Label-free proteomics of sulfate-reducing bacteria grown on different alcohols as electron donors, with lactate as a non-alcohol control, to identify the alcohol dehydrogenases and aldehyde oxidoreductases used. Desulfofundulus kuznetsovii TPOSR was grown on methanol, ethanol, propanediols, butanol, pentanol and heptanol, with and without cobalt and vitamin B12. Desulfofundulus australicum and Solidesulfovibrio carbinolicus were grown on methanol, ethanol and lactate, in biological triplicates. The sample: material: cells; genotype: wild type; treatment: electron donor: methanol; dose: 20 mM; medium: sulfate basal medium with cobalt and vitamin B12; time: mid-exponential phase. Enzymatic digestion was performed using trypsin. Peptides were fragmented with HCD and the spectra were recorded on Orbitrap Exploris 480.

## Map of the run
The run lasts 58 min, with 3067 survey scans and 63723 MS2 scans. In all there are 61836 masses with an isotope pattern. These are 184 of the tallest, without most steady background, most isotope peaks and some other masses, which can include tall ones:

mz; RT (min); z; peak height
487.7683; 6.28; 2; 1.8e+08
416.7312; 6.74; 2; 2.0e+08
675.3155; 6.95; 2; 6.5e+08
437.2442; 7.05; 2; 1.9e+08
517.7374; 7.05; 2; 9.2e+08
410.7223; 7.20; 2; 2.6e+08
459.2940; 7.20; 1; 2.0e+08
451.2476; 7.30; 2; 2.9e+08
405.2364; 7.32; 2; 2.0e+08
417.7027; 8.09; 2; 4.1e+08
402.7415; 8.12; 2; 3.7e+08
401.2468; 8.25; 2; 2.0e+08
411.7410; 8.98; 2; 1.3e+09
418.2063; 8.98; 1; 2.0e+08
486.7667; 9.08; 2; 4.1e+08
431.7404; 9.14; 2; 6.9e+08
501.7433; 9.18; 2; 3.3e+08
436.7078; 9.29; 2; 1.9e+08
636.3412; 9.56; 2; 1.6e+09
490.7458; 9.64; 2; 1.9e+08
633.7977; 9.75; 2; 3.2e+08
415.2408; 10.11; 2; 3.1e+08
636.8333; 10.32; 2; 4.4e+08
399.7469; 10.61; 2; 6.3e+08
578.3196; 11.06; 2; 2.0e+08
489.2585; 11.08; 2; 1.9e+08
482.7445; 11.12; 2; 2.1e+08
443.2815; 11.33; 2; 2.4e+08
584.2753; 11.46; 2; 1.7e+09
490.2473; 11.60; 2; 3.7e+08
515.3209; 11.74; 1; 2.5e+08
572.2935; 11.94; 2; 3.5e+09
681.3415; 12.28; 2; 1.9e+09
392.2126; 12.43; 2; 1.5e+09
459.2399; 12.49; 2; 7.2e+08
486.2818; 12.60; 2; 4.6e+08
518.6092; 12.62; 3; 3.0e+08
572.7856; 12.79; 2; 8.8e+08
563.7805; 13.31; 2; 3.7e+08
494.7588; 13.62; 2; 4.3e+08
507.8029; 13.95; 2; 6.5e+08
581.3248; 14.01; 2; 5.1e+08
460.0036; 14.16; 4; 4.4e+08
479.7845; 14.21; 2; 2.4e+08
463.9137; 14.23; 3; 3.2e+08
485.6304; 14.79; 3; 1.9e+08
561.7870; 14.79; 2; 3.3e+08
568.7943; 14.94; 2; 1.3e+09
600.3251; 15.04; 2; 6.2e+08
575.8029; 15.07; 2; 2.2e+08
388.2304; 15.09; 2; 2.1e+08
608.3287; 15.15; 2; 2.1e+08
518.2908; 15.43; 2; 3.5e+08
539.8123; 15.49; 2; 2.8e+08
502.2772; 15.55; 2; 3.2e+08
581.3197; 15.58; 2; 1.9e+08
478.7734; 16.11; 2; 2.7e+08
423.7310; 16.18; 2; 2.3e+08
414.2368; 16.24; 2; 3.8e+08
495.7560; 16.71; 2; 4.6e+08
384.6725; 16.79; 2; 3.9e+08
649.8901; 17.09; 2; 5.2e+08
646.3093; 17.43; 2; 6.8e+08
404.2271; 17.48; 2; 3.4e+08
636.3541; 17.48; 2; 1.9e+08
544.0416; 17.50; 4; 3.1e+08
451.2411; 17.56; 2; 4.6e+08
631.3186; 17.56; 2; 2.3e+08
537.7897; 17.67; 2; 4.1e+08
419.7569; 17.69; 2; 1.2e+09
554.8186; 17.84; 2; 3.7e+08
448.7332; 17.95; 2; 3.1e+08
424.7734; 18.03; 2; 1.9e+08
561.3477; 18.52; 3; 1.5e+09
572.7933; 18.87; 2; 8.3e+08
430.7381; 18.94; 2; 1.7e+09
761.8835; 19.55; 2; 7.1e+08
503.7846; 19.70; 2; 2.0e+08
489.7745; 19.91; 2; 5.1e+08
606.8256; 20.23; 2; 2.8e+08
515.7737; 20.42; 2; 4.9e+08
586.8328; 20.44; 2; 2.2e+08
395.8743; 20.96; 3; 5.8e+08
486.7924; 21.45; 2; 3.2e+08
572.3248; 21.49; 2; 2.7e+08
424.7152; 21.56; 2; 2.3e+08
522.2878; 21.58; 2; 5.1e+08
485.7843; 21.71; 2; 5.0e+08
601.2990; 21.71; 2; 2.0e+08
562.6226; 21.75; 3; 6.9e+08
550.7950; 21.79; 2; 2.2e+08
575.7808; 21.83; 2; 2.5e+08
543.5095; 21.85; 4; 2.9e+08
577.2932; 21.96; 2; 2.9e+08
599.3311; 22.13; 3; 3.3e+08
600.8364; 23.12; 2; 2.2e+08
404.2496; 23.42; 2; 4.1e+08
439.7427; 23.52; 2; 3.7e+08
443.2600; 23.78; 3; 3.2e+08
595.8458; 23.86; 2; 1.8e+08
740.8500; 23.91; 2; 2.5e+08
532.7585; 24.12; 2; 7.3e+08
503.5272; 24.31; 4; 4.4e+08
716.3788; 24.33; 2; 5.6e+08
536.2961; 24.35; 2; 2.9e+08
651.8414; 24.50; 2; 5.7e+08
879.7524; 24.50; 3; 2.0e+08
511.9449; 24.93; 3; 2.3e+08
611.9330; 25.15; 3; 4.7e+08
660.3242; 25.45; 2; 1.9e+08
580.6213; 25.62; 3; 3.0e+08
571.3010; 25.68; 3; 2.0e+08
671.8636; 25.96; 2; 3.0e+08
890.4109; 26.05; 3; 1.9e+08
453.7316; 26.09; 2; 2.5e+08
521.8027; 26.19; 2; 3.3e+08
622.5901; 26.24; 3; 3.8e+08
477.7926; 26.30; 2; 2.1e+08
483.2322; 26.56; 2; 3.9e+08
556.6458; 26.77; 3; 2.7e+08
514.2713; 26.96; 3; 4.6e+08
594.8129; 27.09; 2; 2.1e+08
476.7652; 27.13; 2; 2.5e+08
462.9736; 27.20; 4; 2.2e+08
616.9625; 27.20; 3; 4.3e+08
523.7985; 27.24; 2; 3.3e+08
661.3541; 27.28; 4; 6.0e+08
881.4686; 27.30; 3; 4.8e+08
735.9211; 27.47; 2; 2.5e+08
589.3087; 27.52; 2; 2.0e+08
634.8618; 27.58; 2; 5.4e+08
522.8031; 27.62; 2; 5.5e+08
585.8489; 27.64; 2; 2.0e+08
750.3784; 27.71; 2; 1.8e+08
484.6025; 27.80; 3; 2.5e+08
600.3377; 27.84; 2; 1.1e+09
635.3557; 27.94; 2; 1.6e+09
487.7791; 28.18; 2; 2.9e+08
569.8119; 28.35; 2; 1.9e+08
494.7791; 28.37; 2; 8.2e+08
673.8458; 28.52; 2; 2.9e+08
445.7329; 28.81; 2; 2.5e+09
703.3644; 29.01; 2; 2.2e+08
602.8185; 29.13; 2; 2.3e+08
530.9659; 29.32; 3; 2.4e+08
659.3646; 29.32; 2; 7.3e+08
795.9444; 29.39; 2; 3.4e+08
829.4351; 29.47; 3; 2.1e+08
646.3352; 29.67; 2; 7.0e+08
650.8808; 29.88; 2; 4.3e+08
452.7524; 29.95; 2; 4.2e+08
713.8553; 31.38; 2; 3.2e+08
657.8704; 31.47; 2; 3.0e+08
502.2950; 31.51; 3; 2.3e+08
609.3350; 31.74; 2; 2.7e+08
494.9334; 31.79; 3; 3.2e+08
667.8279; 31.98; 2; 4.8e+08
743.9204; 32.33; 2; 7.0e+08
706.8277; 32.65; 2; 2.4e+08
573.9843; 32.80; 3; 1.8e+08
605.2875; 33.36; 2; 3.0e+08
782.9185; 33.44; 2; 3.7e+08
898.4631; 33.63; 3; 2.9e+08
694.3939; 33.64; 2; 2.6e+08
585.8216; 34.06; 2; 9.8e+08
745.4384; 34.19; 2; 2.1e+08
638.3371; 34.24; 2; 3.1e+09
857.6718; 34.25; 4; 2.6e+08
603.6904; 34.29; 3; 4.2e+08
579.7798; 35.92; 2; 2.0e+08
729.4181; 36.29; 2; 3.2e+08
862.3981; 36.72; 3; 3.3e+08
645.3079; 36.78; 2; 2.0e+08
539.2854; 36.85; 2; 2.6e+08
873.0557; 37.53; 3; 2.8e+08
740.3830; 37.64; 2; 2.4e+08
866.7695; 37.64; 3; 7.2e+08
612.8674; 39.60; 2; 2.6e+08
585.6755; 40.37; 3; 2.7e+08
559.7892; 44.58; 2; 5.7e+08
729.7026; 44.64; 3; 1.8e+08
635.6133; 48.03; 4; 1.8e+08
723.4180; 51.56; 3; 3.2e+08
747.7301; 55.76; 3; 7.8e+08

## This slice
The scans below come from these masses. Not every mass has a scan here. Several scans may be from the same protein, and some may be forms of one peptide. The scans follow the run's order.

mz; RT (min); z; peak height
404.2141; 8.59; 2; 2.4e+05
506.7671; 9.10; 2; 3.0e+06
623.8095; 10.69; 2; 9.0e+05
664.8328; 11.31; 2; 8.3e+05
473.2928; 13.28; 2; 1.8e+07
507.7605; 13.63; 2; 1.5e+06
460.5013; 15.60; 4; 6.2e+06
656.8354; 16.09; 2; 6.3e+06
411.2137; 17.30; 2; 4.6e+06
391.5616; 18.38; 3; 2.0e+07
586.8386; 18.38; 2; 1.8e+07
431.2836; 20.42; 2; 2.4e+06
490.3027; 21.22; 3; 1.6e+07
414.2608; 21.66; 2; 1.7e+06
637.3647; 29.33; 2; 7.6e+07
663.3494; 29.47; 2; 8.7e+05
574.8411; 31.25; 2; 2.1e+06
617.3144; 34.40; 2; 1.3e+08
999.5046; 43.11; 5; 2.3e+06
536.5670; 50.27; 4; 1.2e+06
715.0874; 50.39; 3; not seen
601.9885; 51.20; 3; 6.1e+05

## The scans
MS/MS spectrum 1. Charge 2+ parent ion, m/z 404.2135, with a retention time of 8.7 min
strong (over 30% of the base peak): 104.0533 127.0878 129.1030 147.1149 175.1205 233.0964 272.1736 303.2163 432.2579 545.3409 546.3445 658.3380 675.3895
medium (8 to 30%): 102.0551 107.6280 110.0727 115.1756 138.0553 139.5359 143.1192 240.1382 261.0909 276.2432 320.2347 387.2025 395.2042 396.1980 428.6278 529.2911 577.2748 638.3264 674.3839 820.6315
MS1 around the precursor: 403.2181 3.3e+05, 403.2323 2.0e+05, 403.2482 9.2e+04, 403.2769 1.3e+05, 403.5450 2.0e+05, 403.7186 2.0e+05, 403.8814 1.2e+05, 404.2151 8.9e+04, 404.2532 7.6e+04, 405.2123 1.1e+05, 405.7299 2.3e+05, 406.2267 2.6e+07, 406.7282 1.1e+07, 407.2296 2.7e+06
Interpretation: no confident match

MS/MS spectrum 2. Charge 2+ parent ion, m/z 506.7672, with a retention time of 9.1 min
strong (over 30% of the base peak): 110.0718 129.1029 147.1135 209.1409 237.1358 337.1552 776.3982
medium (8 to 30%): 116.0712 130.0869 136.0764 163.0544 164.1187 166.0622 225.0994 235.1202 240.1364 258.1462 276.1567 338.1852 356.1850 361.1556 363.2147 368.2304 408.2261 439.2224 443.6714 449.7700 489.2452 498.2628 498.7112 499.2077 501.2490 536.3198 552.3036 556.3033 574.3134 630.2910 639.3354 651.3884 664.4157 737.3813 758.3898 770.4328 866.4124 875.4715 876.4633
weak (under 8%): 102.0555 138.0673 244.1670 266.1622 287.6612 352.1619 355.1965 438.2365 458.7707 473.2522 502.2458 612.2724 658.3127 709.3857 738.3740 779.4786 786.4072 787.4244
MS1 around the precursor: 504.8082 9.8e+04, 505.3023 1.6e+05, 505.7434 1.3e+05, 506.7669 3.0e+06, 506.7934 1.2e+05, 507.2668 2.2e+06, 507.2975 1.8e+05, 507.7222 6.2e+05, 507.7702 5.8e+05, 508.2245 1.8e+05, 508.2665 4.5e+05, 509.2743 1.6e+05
Interpretation: HVHSLYEK, probability 99%
Protein: Sulfurtransferase (C3Y92_12190, A0A4P6HRK8, Solidesulfovibrio carbinolicus)
Annotated peaks: 147.1135: y1; 276.1567: y2; 439.2224: y3; 552.3036: y4; 639.3354: y5; 776.3982: y6; 875.4715: y7; 438.2365: y7++; 237.1358: b2; 574.3134: b5; 287.6612: b5++; 737.3813: b6; 866.4124: b7; 129.1029: y1-H2O; 130.0869: y1-NH3; 258.1462: y2-H2O; 758.3898: y6-H2O; 356.1850: b3-H2O; 556.3033: b5-H2O; 209.1409: a2; 709.3857: a6; 498.2628: prec-NH3++; 225.0994: internal HS; 338.1852: internal HSL; 501.2490: internal HSLY; 102.0555: E immonium; 110.0718: H immonium; 136.0764: Y immonium

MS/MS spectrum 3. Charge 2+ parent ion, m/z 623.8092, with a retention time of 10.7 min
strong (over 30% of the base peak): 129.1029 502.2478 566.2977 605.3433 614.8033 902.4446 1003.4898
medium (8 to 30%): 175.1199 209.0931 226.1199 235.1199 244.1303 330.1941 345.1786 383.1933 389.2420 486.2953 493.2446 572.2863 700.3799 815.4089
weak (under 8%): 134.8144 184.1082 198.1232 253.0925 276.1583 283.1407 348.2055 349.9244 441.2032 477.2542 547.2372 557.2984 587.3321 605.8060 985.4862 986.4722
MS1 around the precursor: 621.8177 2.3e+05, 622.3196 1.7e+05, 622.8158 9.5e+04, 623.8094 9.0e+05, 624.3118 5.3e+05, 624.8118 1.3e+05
Interpretation: DKTSDKSFYR, probability 99%
Protein: Cytochrome C (C3Y92_19135, A0A4P6I5A3, Solidesulfovibrio carbinolicus)
Annotated peaks: 175.1199: y1; 572.2863: y4; 700.3799: y5; 815.4089: y6; 902.4446: y7; 1003.4898: y8; 502.2478: y8++; 566.2977: y9++; 244.1303: b2; 345.1786: b3; 547.2372: b5; 985.4862: y8-H2O; 986.4722: y8-NH3; 493.2446: y8-H2O++; 226.1199: b2-H2O; 614.8033: prec-H2O++

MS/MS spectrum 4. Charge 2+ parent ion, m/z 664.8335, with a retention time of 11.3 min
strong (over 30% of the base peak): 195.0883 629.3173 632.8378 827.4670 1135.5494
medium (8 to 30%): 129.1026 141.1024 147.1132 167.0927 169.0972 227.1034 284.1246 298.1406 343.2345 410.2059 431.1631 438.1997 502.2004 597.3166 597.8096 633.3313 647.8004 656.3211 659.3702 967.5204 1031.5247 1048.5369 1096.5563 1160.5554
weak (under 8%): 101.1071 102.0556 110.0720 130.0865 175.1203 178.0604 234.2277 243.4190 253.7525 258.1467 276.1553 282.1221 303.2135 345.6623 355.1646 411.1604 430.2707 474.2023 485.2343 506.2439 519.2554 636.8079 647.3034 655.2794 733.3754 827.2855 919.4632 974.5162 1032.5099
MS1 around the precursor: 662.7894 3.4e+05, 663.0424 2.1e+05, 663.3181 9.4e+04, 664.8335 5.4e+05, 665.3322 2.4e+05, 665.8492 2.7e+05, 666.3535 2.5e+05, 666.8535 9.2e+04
Interpretation: APEGM(ox)PATQSPVK, probability 99%
Protein: Cytochrome C (C3Y92_19135, A0A4P6I5A3, Solidesulfovibrio carbinolicus)
Annotated peaks: 147.1132: y1; 343.2345: y3; 430.2707: y4; 659.3702: y6; 827.4670: y8; 974.5162: y9; 1031.5247: y10; 1160.5554: y11; 629.3173: y12++; 169.0972: b2; 298.1406: b3; 355.1646: b4; 502.2004: b5; 129.1026: y1-H2O; 130.0865: y1-NH3; 967.5204: y10-CH4SO; 597.3166: y12-CH4SO++; 438.1997: b5-CH4SO; 141.1024: a2; 474.2023: a5; 632.8378: prec-CH4SO++; 656.3211: prec-NH3++; 227.1034: internal PE; 284.1246: internal PEG; 431.1631: internal PEGM(ox); 485.2343: internal PATQS; 101.1071: K immonium; 102.0556: E immonium

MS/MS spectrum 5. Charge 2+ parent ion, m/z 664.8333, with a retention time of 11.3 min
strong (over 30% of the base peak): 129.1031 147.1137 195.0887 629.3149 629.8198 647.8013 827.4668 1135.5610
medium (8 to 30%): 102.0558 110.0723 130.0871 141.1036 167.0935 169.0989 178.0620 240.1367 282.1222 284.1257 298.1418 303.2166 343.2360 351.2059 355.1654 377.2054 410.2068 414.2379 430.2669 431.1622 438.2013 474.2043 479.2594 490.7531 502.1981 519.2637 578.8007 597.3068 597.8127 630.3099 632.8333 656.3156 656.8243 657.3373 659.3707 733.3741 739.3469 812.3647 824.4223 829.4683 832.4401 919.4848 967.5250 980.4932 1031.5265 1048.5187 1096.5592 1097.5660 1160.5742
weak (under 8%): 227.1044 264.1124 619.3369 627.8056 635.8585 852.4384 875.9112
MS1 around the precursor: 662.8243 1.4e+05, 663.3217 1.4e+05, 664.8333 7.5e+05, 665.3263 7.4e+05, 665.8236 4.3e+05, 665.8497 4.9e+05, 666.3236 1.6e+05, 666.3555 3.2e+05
The same precursor as scan 4 and at about the same time. Shared peaks include that scan's y1, y3, y4, y6, y8, y10, y11 and y12++.
Interpretation: APEGM(ox)PATQSPVK, probability 99%
Protein: Cytochrome C (C3Y92_19135, A0A4P6I5A3, Solidesulfovibrio carbinolicus)
Annotated peaks: 147.1137: y1; 343.2360: y3; 430.2669: y4; 659.3707: y6; 827.4668: y8; 414.2379: y8++; 1031.5265: y10; 1160.5742: y11; 629.3149: y12++; 169.0989: b2; 298.1418: b3; 355.1654: b4; 502.1981: b5; 129.1031: y1-H2O; 130.0871: y1-NH3; 967.5250: y10-CH4SO; 438.2013: b5-CH4SO; 141.1036: a2; 474.2043: a5; 632.8333: prec-CH4SO++; 656.3156: prec-NH3++; 284.1257: internal PEG; 431.1622: internal PEGM(ox); 102.0558: E immonium; 629.8198: y12++ isotope

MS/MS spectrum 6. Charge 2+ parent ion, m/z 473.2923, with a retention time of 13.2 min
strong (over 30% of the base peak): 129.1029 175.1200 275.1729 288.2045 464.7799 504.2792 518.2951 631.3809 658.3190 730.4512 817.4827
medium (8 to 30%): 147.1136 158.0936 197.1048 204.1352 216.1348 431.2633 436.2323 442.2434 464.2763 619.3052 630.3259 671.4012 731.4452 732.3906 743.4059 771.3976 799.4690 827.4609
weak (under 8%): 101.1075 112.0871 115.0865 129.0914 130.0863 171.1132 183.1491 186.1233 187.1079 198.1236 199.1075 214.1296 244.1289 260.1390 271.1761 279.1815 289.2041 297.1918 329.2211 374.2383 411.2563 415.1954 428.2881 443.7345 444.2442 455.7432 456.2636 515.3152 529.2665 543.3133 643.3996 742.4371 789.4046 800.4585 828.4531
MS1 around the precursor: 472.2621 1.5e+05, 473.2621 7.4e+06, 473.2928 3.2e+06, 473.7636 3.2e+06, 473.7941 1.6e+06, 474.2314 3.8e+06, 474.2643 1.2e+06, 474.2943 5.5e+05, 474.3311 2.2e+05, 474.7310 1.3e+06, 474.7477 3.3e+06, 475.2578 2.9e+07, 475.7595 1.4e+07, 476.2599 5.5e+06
Interpretation: KSVLSGVAGK, probability 99%
Protein: ATP synthase subunit delta (atpH, A0A4V0YR96, Solidesulfovibrio carbinolicus)
Annotated peaks: 147.1136: y1; 204.1352: y2; 275.1729: y3; 374.2383: y4; 431.2633: y5; 518.2951: y6; 631.3809: y7; 730.4512: y8; 817.4827: y9; 216.1348: b2; 428.2881: b4; 515.3152: b5; 799.4690: b9; 129.1029: y1-H2O; 130.0863: y1-NH3; 186.1233: y2-H2O; 187.1079: y2-NH3; 800.4585: y9-NH3; 198.1236: b2-H2O; 199.1075: b2-NH3; 297.1918: b3-H2O; 411.2563: b4-NH3; 101.1075: a1; 464.7799: prec-NH3++; 171.1132: internal VA; 244.1289: internal SGV
Likely interfering peptide: GRLDSELR (2+), giving 175.1200: y1; 214.1296: b2; 288.2045: y2; 442.2434: b4; 504.2792: y4; 619.3052: y5; 658.3190: b6; 732.3906: y6; 771.3976: b7

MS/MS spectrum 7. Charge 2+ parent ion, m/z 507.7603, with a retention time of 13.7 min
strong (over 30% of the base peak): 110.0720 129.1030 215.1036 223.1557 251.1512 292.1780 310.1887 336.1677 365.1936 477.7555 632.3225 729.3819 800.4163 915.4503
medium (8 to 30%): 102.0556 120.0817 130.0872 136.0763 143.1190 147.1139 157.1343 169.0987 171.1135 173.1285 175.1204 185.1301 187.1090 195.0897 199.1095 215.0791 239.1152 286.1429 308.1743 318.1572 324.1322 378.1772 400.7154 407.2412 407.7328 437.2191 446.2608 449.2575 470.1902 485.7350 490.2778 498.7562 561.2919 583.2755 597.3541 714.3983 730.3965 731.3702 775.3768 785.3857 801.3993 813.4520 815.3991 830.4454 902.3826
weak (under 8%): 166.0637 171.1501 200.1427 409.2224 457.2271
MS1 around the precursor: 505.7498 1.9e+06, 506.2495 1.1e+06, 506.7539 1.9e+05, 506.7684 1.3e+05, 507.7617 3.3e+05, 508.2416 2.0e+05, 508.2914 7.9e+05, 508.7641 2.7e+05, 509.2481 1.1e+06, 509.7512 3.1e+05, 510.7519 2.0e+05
Interpretation: VDAPADGEIK, probability 99%
Protein: Cytochrome C (C3Y92_19135, A0A4P6I5A3, Solidesulfovibrio carbinolicus)
Annotated peaks: 147.1139: y1; 446.2608: y4; 561.2919: y5; 632.3225: y6; 729.3819: y7; 365.1936: y7++; 800.4163: y8; 400.7154: y8++; 915.4503: y9; 215.1036: b2; 286.1429: b3; 129.1030: y1-H2O; 130.0872: y1-NH3; 187.1090: a2; 498.7562: prec-H2O++; 470.1902: internal PADGE; 583.2755: internal PADGEI; 102.0556: E immonium

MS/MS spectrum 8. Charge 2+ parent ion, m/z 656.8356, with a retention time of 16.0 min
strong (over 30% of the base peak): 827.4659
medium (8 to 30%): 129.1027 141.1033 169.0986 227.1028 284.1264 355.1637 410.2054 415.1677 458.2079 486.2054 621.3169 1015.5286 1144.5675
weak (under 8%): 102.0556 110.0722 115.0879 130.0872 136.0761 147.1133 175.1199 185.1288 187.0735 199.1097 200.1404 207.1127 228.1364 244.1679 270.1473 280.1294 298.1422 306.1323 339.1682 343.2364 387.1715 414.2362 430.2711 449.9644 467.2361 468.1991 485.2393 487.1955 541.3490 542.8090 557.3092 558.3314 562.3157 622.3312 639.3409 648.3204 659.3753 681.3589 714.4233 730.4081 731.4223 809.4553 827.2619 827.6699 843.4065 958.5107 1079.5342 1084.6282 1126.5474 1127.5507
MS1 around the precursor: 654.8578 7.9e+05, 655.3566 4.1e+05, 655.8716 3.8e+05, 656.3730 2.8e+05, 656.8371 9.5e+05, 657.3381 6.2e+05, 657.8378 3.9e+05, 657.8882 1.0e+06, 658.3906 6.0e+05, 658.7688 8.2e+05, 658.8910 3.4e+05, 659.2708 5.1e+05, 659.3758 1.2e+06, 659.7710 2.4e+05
Compared with scan 5, this peptide measures about 16.00 Da lighter. The peaks in common include scan 5's b3, b4, y1, y3, y4, y6, y8 and y8++. Shifted by that mass, divided by the ion's charge: scan 5's b5 to 486.2054, y10 to 1015.5286, y11 to 1144.5675, y12++ to 621.3169.
Interpretation: APEGMPATQSPVK, probability 99%
Protein: Cytochrome C (C3Y92_19135, A0A4P6I5A3, Solidesulfovibrio carbinolicus)
Annotated peaks: 147.1133: y1; 343.2364: y3; 430.2711: y4; 558.3314: y5; 659.3753: y6; 730.4081: y7; 827.4659: y8; 414.2362: y8++; 958.5107: y9; 1015.5286: y10; 1144.5675: y11; 621.3169: y12++; 169.0986: b2; 298.1422: b3; 355.1637: b4; 486.2054: b5; 129.1027: y1-H2O; 130.0872: y1-NH3; 809.4553: y8-H2O; 1127.5507: y11-NH3; 280.1294: b3-H2O; 468.1991: b5-H2O; 141.1033: a2; 270.1473: a3; 458.2079: a5; 648.3204: prec-NH3++; 187.0735: internal EG; 199.1097: internal PE-CO; 227.1028: internal PE; 284.1264: internal PEG; 415.1677: internal PEGM; 485.2393: internal PATQS; 102.0556: E immonium

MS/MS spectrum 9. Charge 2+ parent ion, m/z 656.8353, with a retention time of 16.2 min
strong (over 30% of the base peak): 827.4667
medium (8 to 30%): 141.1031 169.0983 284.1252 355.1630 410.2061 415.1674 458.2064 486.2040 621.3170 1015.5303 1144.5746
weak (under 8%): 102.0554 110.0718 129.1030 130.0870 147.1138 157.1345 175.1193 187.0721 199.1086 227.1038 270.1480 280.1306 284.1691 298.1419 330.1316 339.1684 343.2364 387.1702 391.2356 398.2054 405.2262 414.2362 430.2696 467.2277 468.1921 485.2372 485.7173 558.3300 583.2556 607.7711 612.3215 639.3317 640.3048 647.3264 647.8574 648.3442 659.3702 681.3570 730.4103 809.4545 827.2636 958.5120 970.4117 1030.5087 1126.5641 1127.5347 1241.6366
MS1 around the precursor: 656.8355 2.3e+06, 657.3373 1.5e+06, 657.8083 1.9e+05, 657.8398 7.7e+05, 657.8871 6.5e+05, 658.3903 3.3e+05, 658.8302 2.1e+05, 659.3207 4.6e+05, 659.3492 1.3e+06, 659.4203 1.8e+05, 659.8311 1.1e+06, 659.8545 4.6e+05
Same precursor as scan 8 and at about the same time. Shared peaks include scan 8's y6, y7, y8, y8++, y9, y10, y11 and y12++.
Interpretation: APEGMPATQSPVK, probability 99%
Protein: Cytochrome C (C3Y92_19135, A0A4P6I5A3, Solidesulfovibrio carbinolicus)
Annotated peaks: 147.1138: y1; 343.2364: y3; 430.2696: y4; 558.3300: y5; 659.3702: y6; 730.4103: y7; 827.4667: y8; 414.2362: y8++; 958.5120: y9; 1015.5303: y10; 1144.5746: y11; 1241.6366: y12; 621.3170: y12++; 169.0983: b2; 298.1419: b3; 355.1630: b4; 486.2040: b5; 583.2556: b6; 129.1030: y1-H2O; 130.0870: y1-NH3; 809.4545: y8-H2O; 1126.5641: y11-H2O; 280.1306: b3-H2O; 468.1921: b5-H2O; 141.1031: a2; 270.1480: a3; 458.2064: a5; 187.0721: internal EG; 199.1086: internal PE-CO; 227.1038: internal PE; 284.1252: internal PEG; 398.2054: internal PATQ; 415.1674: internal PEGM; 485.2372: internal PATQS; 102.0554: E immonium

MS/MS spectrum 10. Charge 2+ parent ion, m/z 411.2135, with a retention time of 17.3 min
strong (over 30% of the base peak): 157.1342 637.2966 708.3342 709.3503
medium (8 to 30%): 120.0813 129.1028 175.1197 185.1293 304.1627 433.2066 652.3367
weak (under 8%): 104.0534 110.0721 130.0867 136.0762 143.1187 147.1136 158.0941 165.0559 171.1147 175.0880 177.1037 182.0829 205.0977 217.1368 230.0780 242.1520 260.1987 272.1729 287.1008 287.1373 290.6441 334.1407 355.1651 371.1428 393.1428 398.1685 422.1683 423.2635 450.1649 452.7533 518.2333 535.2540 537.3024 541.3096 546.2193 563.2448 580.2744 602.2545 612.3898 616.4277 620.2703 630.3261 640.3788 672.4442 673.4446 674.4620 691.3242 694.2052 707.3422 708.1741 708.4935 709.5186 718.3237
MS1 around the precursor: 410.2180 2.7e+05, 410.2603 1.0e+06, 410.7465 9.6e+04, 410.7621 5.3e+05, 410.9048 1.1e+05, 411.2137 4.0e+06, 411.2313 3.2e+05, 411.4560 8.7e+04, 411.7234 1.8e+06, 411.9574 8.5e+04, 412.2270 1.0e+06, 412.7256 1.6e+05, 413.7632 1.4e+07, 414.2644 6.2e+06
Interpretation: LAGFEER, probability 99%
Protein: Sulfurtransferase (C3Y92_12190, A0A4P6HRK8, Solidesulfovibrio carbinolicus)
Annotated peaks: 175.1197: y1; 304.1627: y2; 433.2066: y3; 580.2744: y4; 290.6441: y4++; 637.2966: y5; 708.3342: y6; 185.1293: b2; 242.1520: b3; 158.0941: y1-NH3; 287.1373: y2-NH3; 563.2448: y4-NH3; 620.2703: y5-NH3; 157.1342: a2; 177.1037: internal GF-CO; 205.0977: internal GF; 334.1407: internal GFE; 120.0813: F immonium

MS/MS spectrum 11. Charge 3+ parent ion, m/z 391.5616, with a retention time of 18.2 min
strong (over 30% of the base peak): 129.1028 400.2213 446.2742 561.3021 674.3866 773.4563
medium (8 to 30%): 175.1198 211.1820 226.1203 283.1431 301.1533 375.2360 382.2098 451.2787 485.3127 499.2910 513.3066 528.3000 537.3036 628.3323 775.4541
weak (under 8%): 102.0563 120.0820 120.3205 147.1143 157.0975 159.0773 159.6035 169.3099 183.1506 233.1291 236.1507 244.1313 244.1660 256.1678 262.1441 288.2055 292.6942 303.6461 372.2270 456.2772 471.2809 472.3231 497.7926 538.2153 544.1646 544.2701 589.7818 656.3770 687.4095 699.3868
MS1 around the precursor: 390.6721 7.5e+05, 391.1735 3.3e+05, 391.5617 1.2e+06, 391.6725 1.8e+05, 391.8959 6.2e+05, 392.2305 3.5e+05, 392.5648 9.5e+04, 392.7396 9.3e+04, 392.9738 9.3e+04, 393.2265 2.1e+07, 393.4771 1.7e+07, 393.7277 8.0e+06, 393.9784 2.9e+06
Interpretation: VGDKVLDASLR, probability 99%
Protein: ATP synthase subunit delta (atpH, A0A4V0YR96, Solidesulfovibrio carbinolicus)
Annotated peaks: 175.1198: y1; 288.2055: y2; 375.2360: y3; 446.2742: y4; 561.3021: y5; 674.3866: y6; 773.4563: y7; 451.2787: y8++; 537.3036: y10++; 157.0975: b2; 400.2213: b4; 499.2910: b5; 544.2701: y5-NH3; 656.3770: y6-H2O; 528.3000: y10-H2O++; 382.2098: b4-H2O; 129.1028: a2; 244.1313: a3; 372.2270: a4; 159.0773: internal AS; 301.1533: internal GDK

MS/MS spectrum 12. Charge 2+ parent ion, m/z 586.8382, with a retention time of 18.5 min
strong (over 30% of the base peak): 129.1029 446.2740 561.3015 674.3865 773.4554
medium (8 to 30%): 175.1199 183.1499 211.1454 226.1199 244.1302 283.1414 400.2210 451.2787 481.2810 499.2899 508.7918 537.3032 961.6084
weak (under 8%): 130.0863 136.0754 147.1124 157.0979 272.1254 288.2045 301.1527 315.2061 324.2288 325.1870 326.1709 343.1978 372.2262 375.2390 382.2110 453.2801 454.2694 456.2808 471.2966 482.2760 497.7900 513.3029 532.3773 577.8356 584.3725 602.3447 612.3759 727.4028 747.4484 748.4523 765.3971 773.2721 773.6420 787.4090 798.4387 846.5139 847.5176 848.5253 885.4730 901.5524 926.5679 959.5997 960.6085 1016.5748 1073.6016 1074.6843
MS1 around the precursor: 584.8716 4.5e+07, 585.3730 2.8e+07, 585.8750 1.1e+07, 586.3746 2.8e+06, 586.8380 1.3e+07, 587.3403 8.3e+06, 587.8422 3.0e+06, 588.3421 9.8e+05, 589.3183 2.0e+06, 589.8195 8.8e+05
Same neutral mass as scan 11, at another charge and at about the same time. Recurring here: that scan's y2, y3, y4, y5, y6, y7, y8++ and y10++.
Interpretation: VGDKVLDASLR, probability 99%
Protein: ATP synthase subunit delta (atpH, A0A4V0YR96, Solidesulfovibrio carbinolicus)
Annotated peaks: 175.1199: y1; 288.2045: y2; 375.2390: y3; 446.2740: y4; 561.3015: y5; 674.3865: y6; 773.4554: y7; 901.5524: y8; 451.2787: y8++; 1016.5748: y9; 508.7918: y9++; 1073.6016: y10; 537.3032: y10++; 157.0979: b2; 272.1254: b3; 400.2210: b4; 499.2899: b5; 612.3759: b6; 727.4028: b7; 798.4387: b8; 885.4730: b9; 382.2110: b4-H2O; 481.2810: b5-H2O; 129.1029: a2; 244.1302: a3; 372.2262: a4; 471.2966: a5; 577.8356: prec-H2O++; 301.1527: internal GDK; 343.1978: internal DKV; 456.2808: internal DKVL

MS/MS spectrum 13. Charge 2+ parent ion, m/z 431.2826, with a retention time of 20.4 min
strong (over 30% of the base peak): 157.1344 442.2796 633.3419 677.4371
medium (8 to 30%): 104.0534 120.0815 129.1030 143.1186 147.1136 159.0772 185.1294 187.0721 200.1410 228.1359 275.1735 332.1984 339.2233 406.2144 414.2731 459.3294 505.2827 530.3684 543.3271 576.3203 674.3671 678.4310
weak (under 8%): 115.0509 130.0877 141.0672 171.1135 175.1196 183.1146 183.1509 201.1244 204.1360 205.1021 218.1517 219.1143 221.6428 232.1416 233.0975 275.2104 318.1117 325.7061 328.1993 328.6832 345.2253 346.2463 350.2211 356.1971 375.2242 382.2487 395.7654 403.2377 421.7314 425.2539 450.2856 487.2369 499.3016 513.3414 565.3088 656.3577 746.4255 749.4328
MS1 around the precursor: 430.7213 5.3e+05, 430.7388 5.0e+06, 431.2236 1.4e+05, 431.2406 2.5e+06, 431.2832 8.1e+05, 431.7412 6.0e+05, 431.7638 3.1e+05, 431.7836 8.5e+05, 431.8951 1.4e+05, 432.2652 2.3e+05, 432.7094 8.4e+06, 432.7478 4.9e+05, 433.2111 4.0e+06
Interpretation: ALFALAKK, probability 99%
Protein: ATP synthase subunit delta (atpH, A0A4V0YR96, Solidesulfovibrio carbinolicus)
Annotated peaks: 147.1136: y1; 275.2104: y2; 346.2463: y3; 459.3294: y4; 530.3684: y5; 677.4371: y6; 339.2233: y6++; 395.7654: y7++; 185.1294: b2; 332.1984: b3; 403.2377: b4; 129.1030: y1-H2O; 130.0877: y1-NH3; 513.3414: y5-NH3; 157.1344: a2; 120.0815: F immonium
Likely interfering peptide: GGLGAVMGAK (2+), giving 115.0509: b2; 218.1517: y2; 228.1359: b3; 275.1735: y3; 356.1971: b5; 406.2144: y4; 505.2827: y5; 576.3203: y6; 633.3419: y7; 746.4255: y8

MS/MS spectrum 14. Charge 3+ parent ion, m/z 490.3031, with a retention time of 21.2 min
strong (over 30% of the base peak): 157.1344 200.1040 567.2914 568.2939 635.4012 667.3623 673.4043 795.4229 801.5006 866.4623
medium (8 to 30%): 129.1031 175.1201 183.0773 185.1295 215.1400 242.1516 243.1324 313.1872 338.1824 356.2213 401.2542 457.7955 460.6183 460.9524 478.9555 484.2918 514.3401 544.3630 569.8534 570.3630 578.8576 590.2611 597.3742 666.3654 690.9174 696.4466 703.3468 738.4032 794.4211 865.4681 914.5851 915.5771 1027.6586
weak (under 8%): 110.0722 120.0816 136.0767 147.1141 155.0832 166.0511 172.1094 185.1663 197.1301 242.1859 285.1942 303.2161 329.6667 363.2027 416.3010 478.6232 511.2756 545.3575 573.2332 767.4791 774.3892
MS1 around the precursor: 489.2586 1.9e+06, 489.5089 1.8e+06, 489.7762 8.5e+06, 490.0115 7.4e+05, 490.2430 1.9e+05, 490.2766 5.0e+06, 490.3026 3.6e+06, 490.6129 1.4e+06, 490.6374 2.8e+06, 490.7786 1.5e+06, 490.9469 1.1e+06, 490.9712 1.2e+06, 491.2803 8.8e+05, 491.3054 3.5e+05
Interpretation: AQLEILKEQIKR, probability 99%
Protein: ATP synthase subunit delta (atpH, A0A4V0YR96, Solidesulfovibrio carbinolicus)
Annotated peaks: 175.1201: y1; 303.2161: y2; 416.3010: y3; 544.3630: y4; 673.4043: y5; 801.5006: y6; 401.2542: y6++; 914.5851: y7; 457.7955: y7++; 514.3401: y8++; 578.8576: y9++; 635.4012: y10++; 200.1040: b2; 313.1872: b3; 569.8534: y9-H2O++; 690.9174: y11-NH3++; 183.0773: b2-NH3; 172.1094: a2; 285.1942: a3; 356.2213: internal LEI
Likely interfering peptide: KEM(ox)ANIAVLSHLK (3+), giving 147.1141: y1; 484.2918: y4; 590.2611: b5; 597.3742: y5; 696.4466: y6; 703.3468: b6; 767.4791: y7; 774.3892: b7

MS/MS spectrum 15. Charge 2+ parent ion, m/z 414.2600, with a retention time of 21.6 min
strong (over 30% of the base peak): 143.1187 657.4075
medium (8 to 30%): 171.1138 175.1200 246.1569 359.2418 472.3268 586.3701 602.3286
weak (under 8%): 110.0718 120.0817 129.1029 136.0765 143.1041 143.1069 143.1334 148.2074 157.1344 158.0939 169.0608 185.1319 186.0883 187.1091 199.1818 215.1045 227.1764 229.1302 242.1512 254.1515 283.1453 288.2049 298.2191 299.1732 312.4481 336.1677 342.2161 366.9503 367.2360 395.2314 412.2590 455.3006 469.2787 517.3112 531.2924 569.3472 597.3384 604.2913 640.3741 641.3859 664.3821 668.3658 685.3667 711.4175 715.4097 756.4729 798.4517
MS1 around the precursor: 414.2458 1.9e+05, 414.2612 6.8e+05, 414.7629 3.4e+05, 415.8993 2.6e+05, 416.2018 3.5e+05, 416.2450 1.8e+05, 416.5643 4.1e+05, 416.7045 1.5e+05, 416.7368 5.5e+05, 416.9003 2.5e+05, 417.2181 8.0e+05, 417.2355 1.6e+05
Interpretation: AVANLLAR, probability 99%
Protein: Sulfurtransferase (C3Y92_12190, A0A4P6HRK8, Solidesulfovibrio carbinolicus)
Annotated peaks: 175.1200: y1; 246.1569: y2; 359.2418: y3; 472.3268: y4; 586.3701: y5; 657.4075: y6; 756.4729: y7; 171.1138: b2; 242.1512: b3; 469.2787: b5; 158.0939: y1-NH3; 229.1302: y2-NH3; 342.2161: y3-NH3; 455.3006: y4-NH3; 569.3472: y5-NH3; 143.1187: a2; 186.0883: internal AN; 199.1818: internal LL-CO; 227.1764: internal LL; 299.1732: internal ANL; 412.2590: internal ANLL

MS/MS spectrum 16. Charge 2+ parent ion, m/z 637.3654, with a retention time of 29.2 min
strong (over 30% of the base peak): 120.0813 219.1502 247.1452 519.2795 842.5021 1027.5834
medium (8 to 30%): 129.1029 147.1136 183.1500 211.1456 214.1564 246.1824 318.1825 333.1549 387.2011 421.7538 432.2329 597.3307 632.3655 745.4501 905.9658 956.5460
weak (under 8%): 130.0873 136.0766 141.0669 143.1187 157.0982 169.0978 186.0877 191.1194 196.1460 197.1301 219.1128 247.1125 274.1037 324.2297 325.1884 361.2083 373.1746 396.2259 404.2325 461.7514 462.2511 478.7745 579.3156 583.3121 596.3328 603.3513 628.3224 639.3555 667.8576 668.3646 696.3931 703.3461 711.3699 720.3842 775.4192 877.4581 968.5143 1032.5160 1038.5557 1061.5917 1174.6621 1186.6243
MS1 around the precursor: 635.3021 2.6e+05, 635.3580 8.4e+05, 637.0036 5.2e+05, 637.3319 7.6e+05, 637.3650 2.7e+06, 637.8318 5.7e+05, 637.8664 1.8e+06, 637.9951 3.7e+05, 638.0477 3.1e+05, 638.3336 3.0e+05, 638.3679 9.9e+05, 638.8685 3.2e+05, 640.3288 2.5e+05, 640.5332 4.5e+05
Interpretation: VFANPIISADVK, probability 99%
Protein: ATP synthase subunit delta (atpH, A0A4V0YR96, Solidesulfovibrio carbinolicus)
Annotated peaks: 147.1136: y1; 246.1824: y2; 361.2083: y3; 519.2795: y5; 632.3655: y6; 745.4501: y7; 842.5021: y8; 421.7538: y8++; 956.5460: y9; 478.7745: y9++; 1027.5834: y10; 1174.6621: y11; 247.1452: b2; 318.1825: b3; 129.1029: y1-H2O; 130.0873: y1-NH3; 579.3156: y11-NH3++; 219.1502: a2; 183.1500: internal PI-CO; 186.0877: internal AN; 191.1194: internal FA-CO; 211.1456: internal PI; 219.1128: internal FA; 274.1037: internal SAD; 324.2297: internal PII; 325.1884: internal NPI; 333.1549: internal FAN; 373.1746: internal SADV; 396.2259: internal ANPI; 597.3307: internal PIISAD; 120.0813: F immonium

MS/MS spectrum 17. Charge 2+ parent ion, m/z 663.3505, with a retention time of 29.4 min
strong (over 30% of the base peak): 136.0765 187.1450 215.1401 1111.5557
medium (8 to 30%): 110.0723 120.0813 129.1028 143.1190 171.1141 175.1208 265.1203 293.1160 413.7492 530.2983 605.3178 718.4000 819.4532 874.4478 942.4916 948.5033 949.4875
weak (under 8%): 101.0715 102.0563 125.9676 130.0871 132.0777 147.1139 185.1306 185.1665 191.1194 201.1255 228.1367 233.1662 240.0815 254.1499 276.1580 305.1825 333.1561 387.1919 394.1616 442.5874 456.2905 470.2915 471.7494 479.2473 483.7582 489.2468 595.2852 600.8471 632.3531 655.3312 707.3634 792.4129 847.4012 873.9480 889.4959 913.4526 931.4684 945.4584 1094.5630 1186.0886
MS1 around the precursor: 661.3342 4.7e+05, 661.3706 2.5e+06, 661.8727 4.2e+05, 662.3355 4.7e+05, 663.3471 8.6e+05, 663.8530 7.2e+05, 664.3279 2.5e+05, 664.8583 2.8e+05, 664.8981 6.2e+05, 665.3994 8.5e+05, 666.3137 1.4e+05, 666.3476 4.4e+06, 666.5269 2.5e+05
Interpretation: TLYETLSLEEK, probability 99%
Protein: Sulfurtransferase (C3Y92_12190, A0A4P6HRK8, Solidesulfovibrio carbinolicus)
Annotated peaks: 147.1139: y1; 276.1580: y2; 605.3178: y5; 718.4000: y6; 819.4532: y7; 948.5033: y8; 1111.5557: y9; 215.1401: b2; 129.1028: y1-H2O; 130.0871: y1-NH3; 387.1919: y3-H2O; 931.4684: y8-NH3; 187.1450: a2; 201.1255: internal LS; 265.1203: internal YE-CO; 293.1160: internal YE; 394.1616: internal YET; 102.0563: E immonium; 136.0765: Y immonium

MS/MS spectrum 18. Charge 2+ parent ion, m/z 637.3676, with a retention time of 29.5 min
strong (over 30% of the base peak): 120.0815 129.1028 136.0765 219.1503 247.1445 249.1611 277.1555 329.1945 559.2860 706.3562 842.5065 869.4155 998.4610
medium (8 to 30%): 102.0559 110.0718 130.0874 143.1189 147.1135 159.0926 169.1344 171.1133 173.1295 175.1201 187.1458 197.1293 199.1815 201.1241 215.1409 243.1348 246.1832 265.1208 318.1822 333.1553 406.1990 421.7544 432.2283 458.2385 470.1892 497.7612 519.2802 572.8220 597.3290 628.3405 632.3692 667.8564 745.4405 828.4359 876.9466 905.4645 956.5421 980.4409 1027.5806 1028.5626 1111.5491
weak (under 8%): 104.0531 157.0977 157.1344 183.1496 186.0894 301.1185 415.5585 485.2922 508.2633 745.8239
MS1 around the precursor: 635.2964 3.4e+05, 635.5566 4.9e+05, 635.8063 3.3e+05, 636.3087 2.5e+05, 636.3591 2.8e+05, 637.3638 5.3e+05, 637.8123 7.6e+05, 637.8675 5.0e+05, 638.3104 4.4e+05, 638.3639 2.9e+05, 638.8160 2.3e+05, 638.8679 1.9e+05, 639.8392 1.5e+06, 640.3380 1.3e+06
Same precursor as scan 16 and at about the same time. The peaks in common include that scan's y2, y5, y6, y7, y8, y8++, y9 and y10.
Interpretation: VFANPIISADVK, probability 99%
Protein: ATP synthase subunit delta (atpH, A0A4V0YR96, Solidesulfovibrio carbinolicus)
Annotated peaks: 147.1135: y1; 246.1832: y2; 519.2802: y5; 632.3692: y6; 745.4405: y7; 842.5065: y8; 421.7544: y8++; 956.5421: y9; 1027.5806: y10; 247.1445: b2; 318.1822: b3; 432.2283: b4; 129.1028: y1-H2O; 130.0874: y1-NH3; 219.1503: a2; 333.1553: internal FAN; 597.3290: internal PIISAD; 120.0815: F immonium
Likely interfering peptide: YLEYFTEPGR (2+), giving 175.1201: y1; 277.1555: b2; 329.1945: y3; 406.1990: b3; 458.2385: y4; 559.2860: y5; 706.3562: y6; 869.4155: y7; 998.4610: y8; 1111.5491: y9

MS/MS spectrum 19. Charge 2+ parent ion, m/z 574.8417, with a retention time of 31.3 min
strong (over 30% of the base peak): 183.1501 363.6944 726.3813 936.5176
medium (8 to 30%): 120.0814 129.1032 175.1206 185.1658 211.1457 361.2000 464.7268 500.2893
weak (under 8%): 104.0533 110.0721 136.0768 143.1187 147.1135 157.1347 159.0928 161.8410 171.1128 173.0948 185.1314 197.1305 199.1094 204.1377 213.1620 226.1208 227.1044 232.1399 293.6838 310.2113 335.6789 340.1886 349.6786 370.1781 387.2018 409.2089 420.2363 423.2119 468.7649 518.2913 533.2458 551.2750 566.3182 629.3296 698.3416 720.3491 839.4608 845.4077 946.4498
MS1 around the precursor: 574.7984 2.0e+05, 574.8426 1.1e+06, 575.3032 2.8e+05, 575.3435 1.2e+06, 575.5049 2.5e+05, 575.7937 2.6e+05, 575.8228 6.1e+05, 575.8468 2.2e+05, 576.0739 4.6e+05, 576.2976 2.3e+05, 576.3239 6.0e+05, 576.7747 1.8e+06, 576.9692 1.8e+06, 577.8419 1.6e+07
Interpretation: LVPLPELPDR, probability 99%
Protein: Sulfurtransferase (C3Y92_12190, A0A4P6HRK8, Solidesulfovibrio carbinolicus)
Annotated peaks: 175.1206: y1; 387.2018: y3; 500.2893: y4; 629.3296: y5; 726.3813: y6; 363.6944: y6++; 839.4608: y7; 420.2363: y7++; 936.5176: y8; 468.7649: y8++; 518.2913: y9++; 213.1620: b2; 310.2113: b3; 370.1781: y3-NH3; 185.1658: a2; 566.3182: prec-NH3++; 183.1501: internal PL-CO; 197.1305: internal VP; 199.1094: internal PE-CO; 211.1457: internal PL; 227.1044: internal PE; 340.1886: internal LPE

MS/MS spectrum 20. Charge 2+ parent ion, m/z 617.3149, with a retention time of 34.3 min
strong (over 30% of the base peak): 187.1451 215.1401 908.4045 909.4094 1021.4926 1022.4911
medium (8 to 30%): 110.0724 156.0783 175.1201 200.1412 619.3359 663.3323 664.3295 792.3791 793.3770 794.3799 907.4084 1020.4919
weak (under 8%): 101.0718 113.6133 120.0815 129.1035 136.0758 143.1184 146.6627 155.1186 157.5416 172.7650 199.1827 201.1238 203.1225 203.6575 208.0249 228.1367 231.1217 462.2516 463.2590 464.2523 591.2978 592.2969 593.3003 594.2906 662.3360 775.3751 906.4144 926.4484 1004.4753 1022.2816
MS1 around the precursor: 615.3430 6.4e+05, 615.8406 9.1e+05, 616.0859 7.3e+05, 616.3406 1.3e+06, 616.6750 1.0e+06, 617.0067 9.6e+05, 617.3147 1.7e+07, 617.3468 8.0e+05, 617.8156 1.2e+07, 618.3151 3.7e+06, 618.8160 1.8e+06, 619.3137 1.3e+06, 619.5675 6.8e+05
Interpretation: TLLDEAEGVMR, probability 99%
Protein: ATP synthase subunit delta (atpH, A0A4V0YR96, Solidesulfovibrio carbinolicus)
Annotated peaks: 175.1201: y1; 462.2516: y4; 591.2978: y5; 662.3360: y6; 906.4144: y8; 215.1401: b2; 187.1451: a2

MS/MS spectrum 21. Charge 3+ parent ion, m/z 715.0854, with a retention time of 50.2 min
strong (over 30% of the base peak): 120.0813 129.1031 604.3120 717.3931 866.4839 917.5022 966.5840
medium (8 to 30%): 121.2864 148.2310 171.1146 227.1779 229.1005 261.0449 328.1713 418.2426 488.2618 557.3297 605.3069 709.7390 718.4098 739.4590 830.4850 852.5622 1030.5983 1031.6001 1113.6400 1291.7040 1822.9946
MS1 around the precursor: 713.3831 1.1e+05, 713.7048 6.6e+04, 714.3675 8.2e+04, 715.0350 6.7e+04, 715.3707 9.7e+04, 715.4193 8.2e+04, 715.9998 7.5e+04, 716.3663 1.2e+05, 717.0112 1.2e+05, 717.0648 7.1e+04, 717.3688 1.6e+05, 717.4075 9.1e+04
Interpretation: IGLKPMVINFLSLLADKDR, probability 99%
Protein: ATP synthase subunit delta (atpH, A0A4V0YR96, Solidesulfovibrio carbinolicus)
Annotated peaks: 418.2426: y3; 604.3120: y5; 717.3931: y6; 830.4850: y7; 917.5022: y8; 1030.5983: y9; 1291.7040: y11; 866.4839: y15++; 171.1146: b2; 739.4590: b7; 966.5840: b9; 1113.6400: b10; 557.3297: b10++; 227.1779: internal LL; 229.1005: internal PM; 328.1713: internal PMV; 120.0813: F immonium; 1031.6001: y9 isotope

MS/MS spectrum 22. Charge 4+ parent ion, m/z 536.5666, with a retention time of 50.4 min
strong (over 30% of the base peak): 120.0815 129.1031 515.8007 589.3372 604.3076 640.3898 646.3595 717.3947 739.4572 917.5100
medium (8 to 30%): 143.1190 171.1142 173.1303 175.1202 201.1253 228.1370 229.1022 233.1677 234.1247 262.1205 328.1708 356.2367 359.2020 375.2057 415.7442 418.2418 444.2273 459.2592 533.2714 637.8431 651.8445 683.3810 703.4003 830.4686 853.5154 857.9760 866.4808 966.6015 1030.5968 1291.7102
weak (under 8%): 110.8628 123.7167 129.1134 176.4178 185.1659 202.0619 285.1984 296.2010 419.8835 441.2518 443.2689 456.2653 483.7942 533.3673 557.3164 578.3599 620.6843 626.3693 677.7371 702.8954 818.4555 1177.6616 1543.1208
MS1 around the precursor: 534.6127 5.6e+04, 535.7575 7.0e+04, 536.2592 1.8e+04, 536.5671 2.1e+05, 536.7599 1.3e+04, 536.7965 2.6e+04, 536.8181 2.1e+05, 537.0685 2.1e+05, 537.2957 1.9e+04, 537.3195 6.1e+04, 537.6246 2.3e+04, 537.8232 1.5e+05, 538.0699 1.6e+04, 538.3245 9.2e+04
Same neutral mass as scan 21, in a different charge state and at about the same time. The peaks in common include scan 21's y3, y5, y6, y7, y8, y9, y11 and y15++.
Interpretation: IGLKPMVINFLSLLADKDR, probability 99%
Protein: ATP synthase subunit delta (atpH, A0A4V0YR96, Solidesulfovibrio carbinolicus)
Annotated peaks: 175.1202: y1; 418.2418: y3; 533.2714: y4; 604.3076: y5; 717.3947: y6; 359.2020: y6++; 830.4686: y7; 415.7442: y7++; 917.5100: y8; 459.2592: y8++; 1030.5968: y9; 515.8007: y9++; 1177.6616: y10; 589.3372: y10++; 1291.7102: y11; 646.3595: y11++; 702.8954: y12++; 866.4808: y15++; 620.6843: y16+++; 171.1142: b2; 640.3898: b6; 739.4572: b7; 483.7942: b9++; 637.8431: y11-NH3++; 857.9760: y15-NH3++; 143.1190: a2; 173.1303: internal LS-CO; 201.1253: internal LS; 228.1370: internal IN; 229.1022: internal PM; 234.1247: internal NF-CO; 262.1205: internal NF; 328.1708: internal PMV; 375.2057: internal INF; 456.2653: internal KPMV; 120.0815: F immonium; 129.1134: R immonium; 703.4003: y12++ isotope

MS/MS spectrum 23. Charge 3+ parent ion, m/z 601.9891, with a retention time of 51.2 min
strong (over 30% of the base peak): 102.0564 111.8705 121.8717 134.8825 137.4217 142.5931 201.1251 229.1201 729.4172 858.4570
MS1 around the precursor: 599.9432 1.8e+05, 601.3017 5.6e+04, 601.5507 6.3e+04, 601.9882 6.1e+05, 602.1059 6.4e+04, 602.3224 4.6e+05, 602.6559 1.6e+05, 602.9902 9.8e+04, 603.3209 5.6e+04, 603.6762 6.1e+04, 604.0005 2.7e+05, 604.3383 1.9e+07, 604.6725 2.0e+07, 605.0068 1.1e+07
Interpretation: DLEAFASVLEGSPDLLK, probability 60% / something else, probability 40%
Protein: ATP synthase subunit delta (atpH, A0A4V0YR96, Solidesulfovibrio carbinolicus), if the peptide is right
Annotated peaks: 729.4172: y7; 858.4570: y8; 229.1201: b2; 201.1251: a2; 102.0564: E immonium

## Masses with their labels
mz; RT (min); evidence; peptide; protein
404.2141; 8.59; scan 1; no label; -
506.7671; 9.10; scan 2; HVHSLYEK; Sulfurtransferase (A0A4P6HRK8)
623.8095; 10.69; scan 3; DKTSDKSFYR; Cytochrome C (A0A4P6I5A3)
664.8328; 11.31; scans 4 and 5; APEGM(ox)PATQSPVK; Cytochrome C (A0A4P6I5A3)
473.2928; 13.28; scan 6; KSVLSGVAGK; atpH
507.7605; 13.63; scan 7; VDAPADGEIK; Cytochrome C (A0A4P6I5A3)
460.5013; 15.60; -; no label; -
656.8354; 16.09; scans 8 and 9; APEGMPATQSPVK; Cytochrome C (A0A4P6I5A3)
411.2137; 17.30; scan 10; LAGFEER; Sulfurtransferase (A0A4P6HRK8)
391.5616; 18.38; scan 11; VGDKVLDASLR; atpH
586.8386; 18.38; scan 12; VGDKVLDASLR; atpH
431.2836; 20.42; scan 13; ALFALAKK; atpH
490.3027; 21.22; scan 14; AQLEILKEQIKR; atpH
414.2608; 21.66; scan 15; AVANLLAR; Sulfurtransferase (A0A4P6HRK8)
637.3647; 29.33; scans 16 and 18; VFANPIISADVK; atpH
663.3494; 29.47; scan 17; TLYETLSLEEK; Sulfurtransferase (A0A4P6HRK8)
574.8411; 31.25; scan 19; LVPLPELPDR; Sulfurtransferase (A0A4P6HRK8)
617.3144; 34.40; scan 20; TLLDEAEGVMR; atpH
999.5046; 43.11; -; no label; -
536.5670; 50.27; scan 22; IGLKPMVINFLSLLADKDR; atpH
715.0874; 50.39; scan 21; IGLKPMVINFLSLLADKDR; atpH
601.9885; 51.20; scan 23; DLEAFASVLEGSPDLLK (uncertain); atpH, if the peptide is right

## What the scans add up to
- Scans 2, 10, 15, 17 and 19: 5 peptides of Sulfurtransferase (C3Y92_12190, A0A4P6HRK8, Solidesulfovibrio carbinolicus). These scans cover residues 50-59, 163-169, 173-180, 251-261 and 266-273 of its 277 residues.
- Scans 3, 4, 5, 7, 8 and 9: 3 peptides of Cytochrome C (C3Y92_19135, A0A4P6I5A3, Solidesulfovibrio carbinolicus). These scans cover residues 26-48 and 85-94 of its 128 residues.
- Scans 6, 11, 12, 13, 14, 16, 18, 20, 21 and 22: 7 peptides of ATP synthase subunit delta (atpH, A0A4V0YR96, Solidesulfovibrio carbinolicus). These scans cover residues 13-20, 49-89, 102-112 and 159-181 of its 183 residues. Scan 23 may belong here too.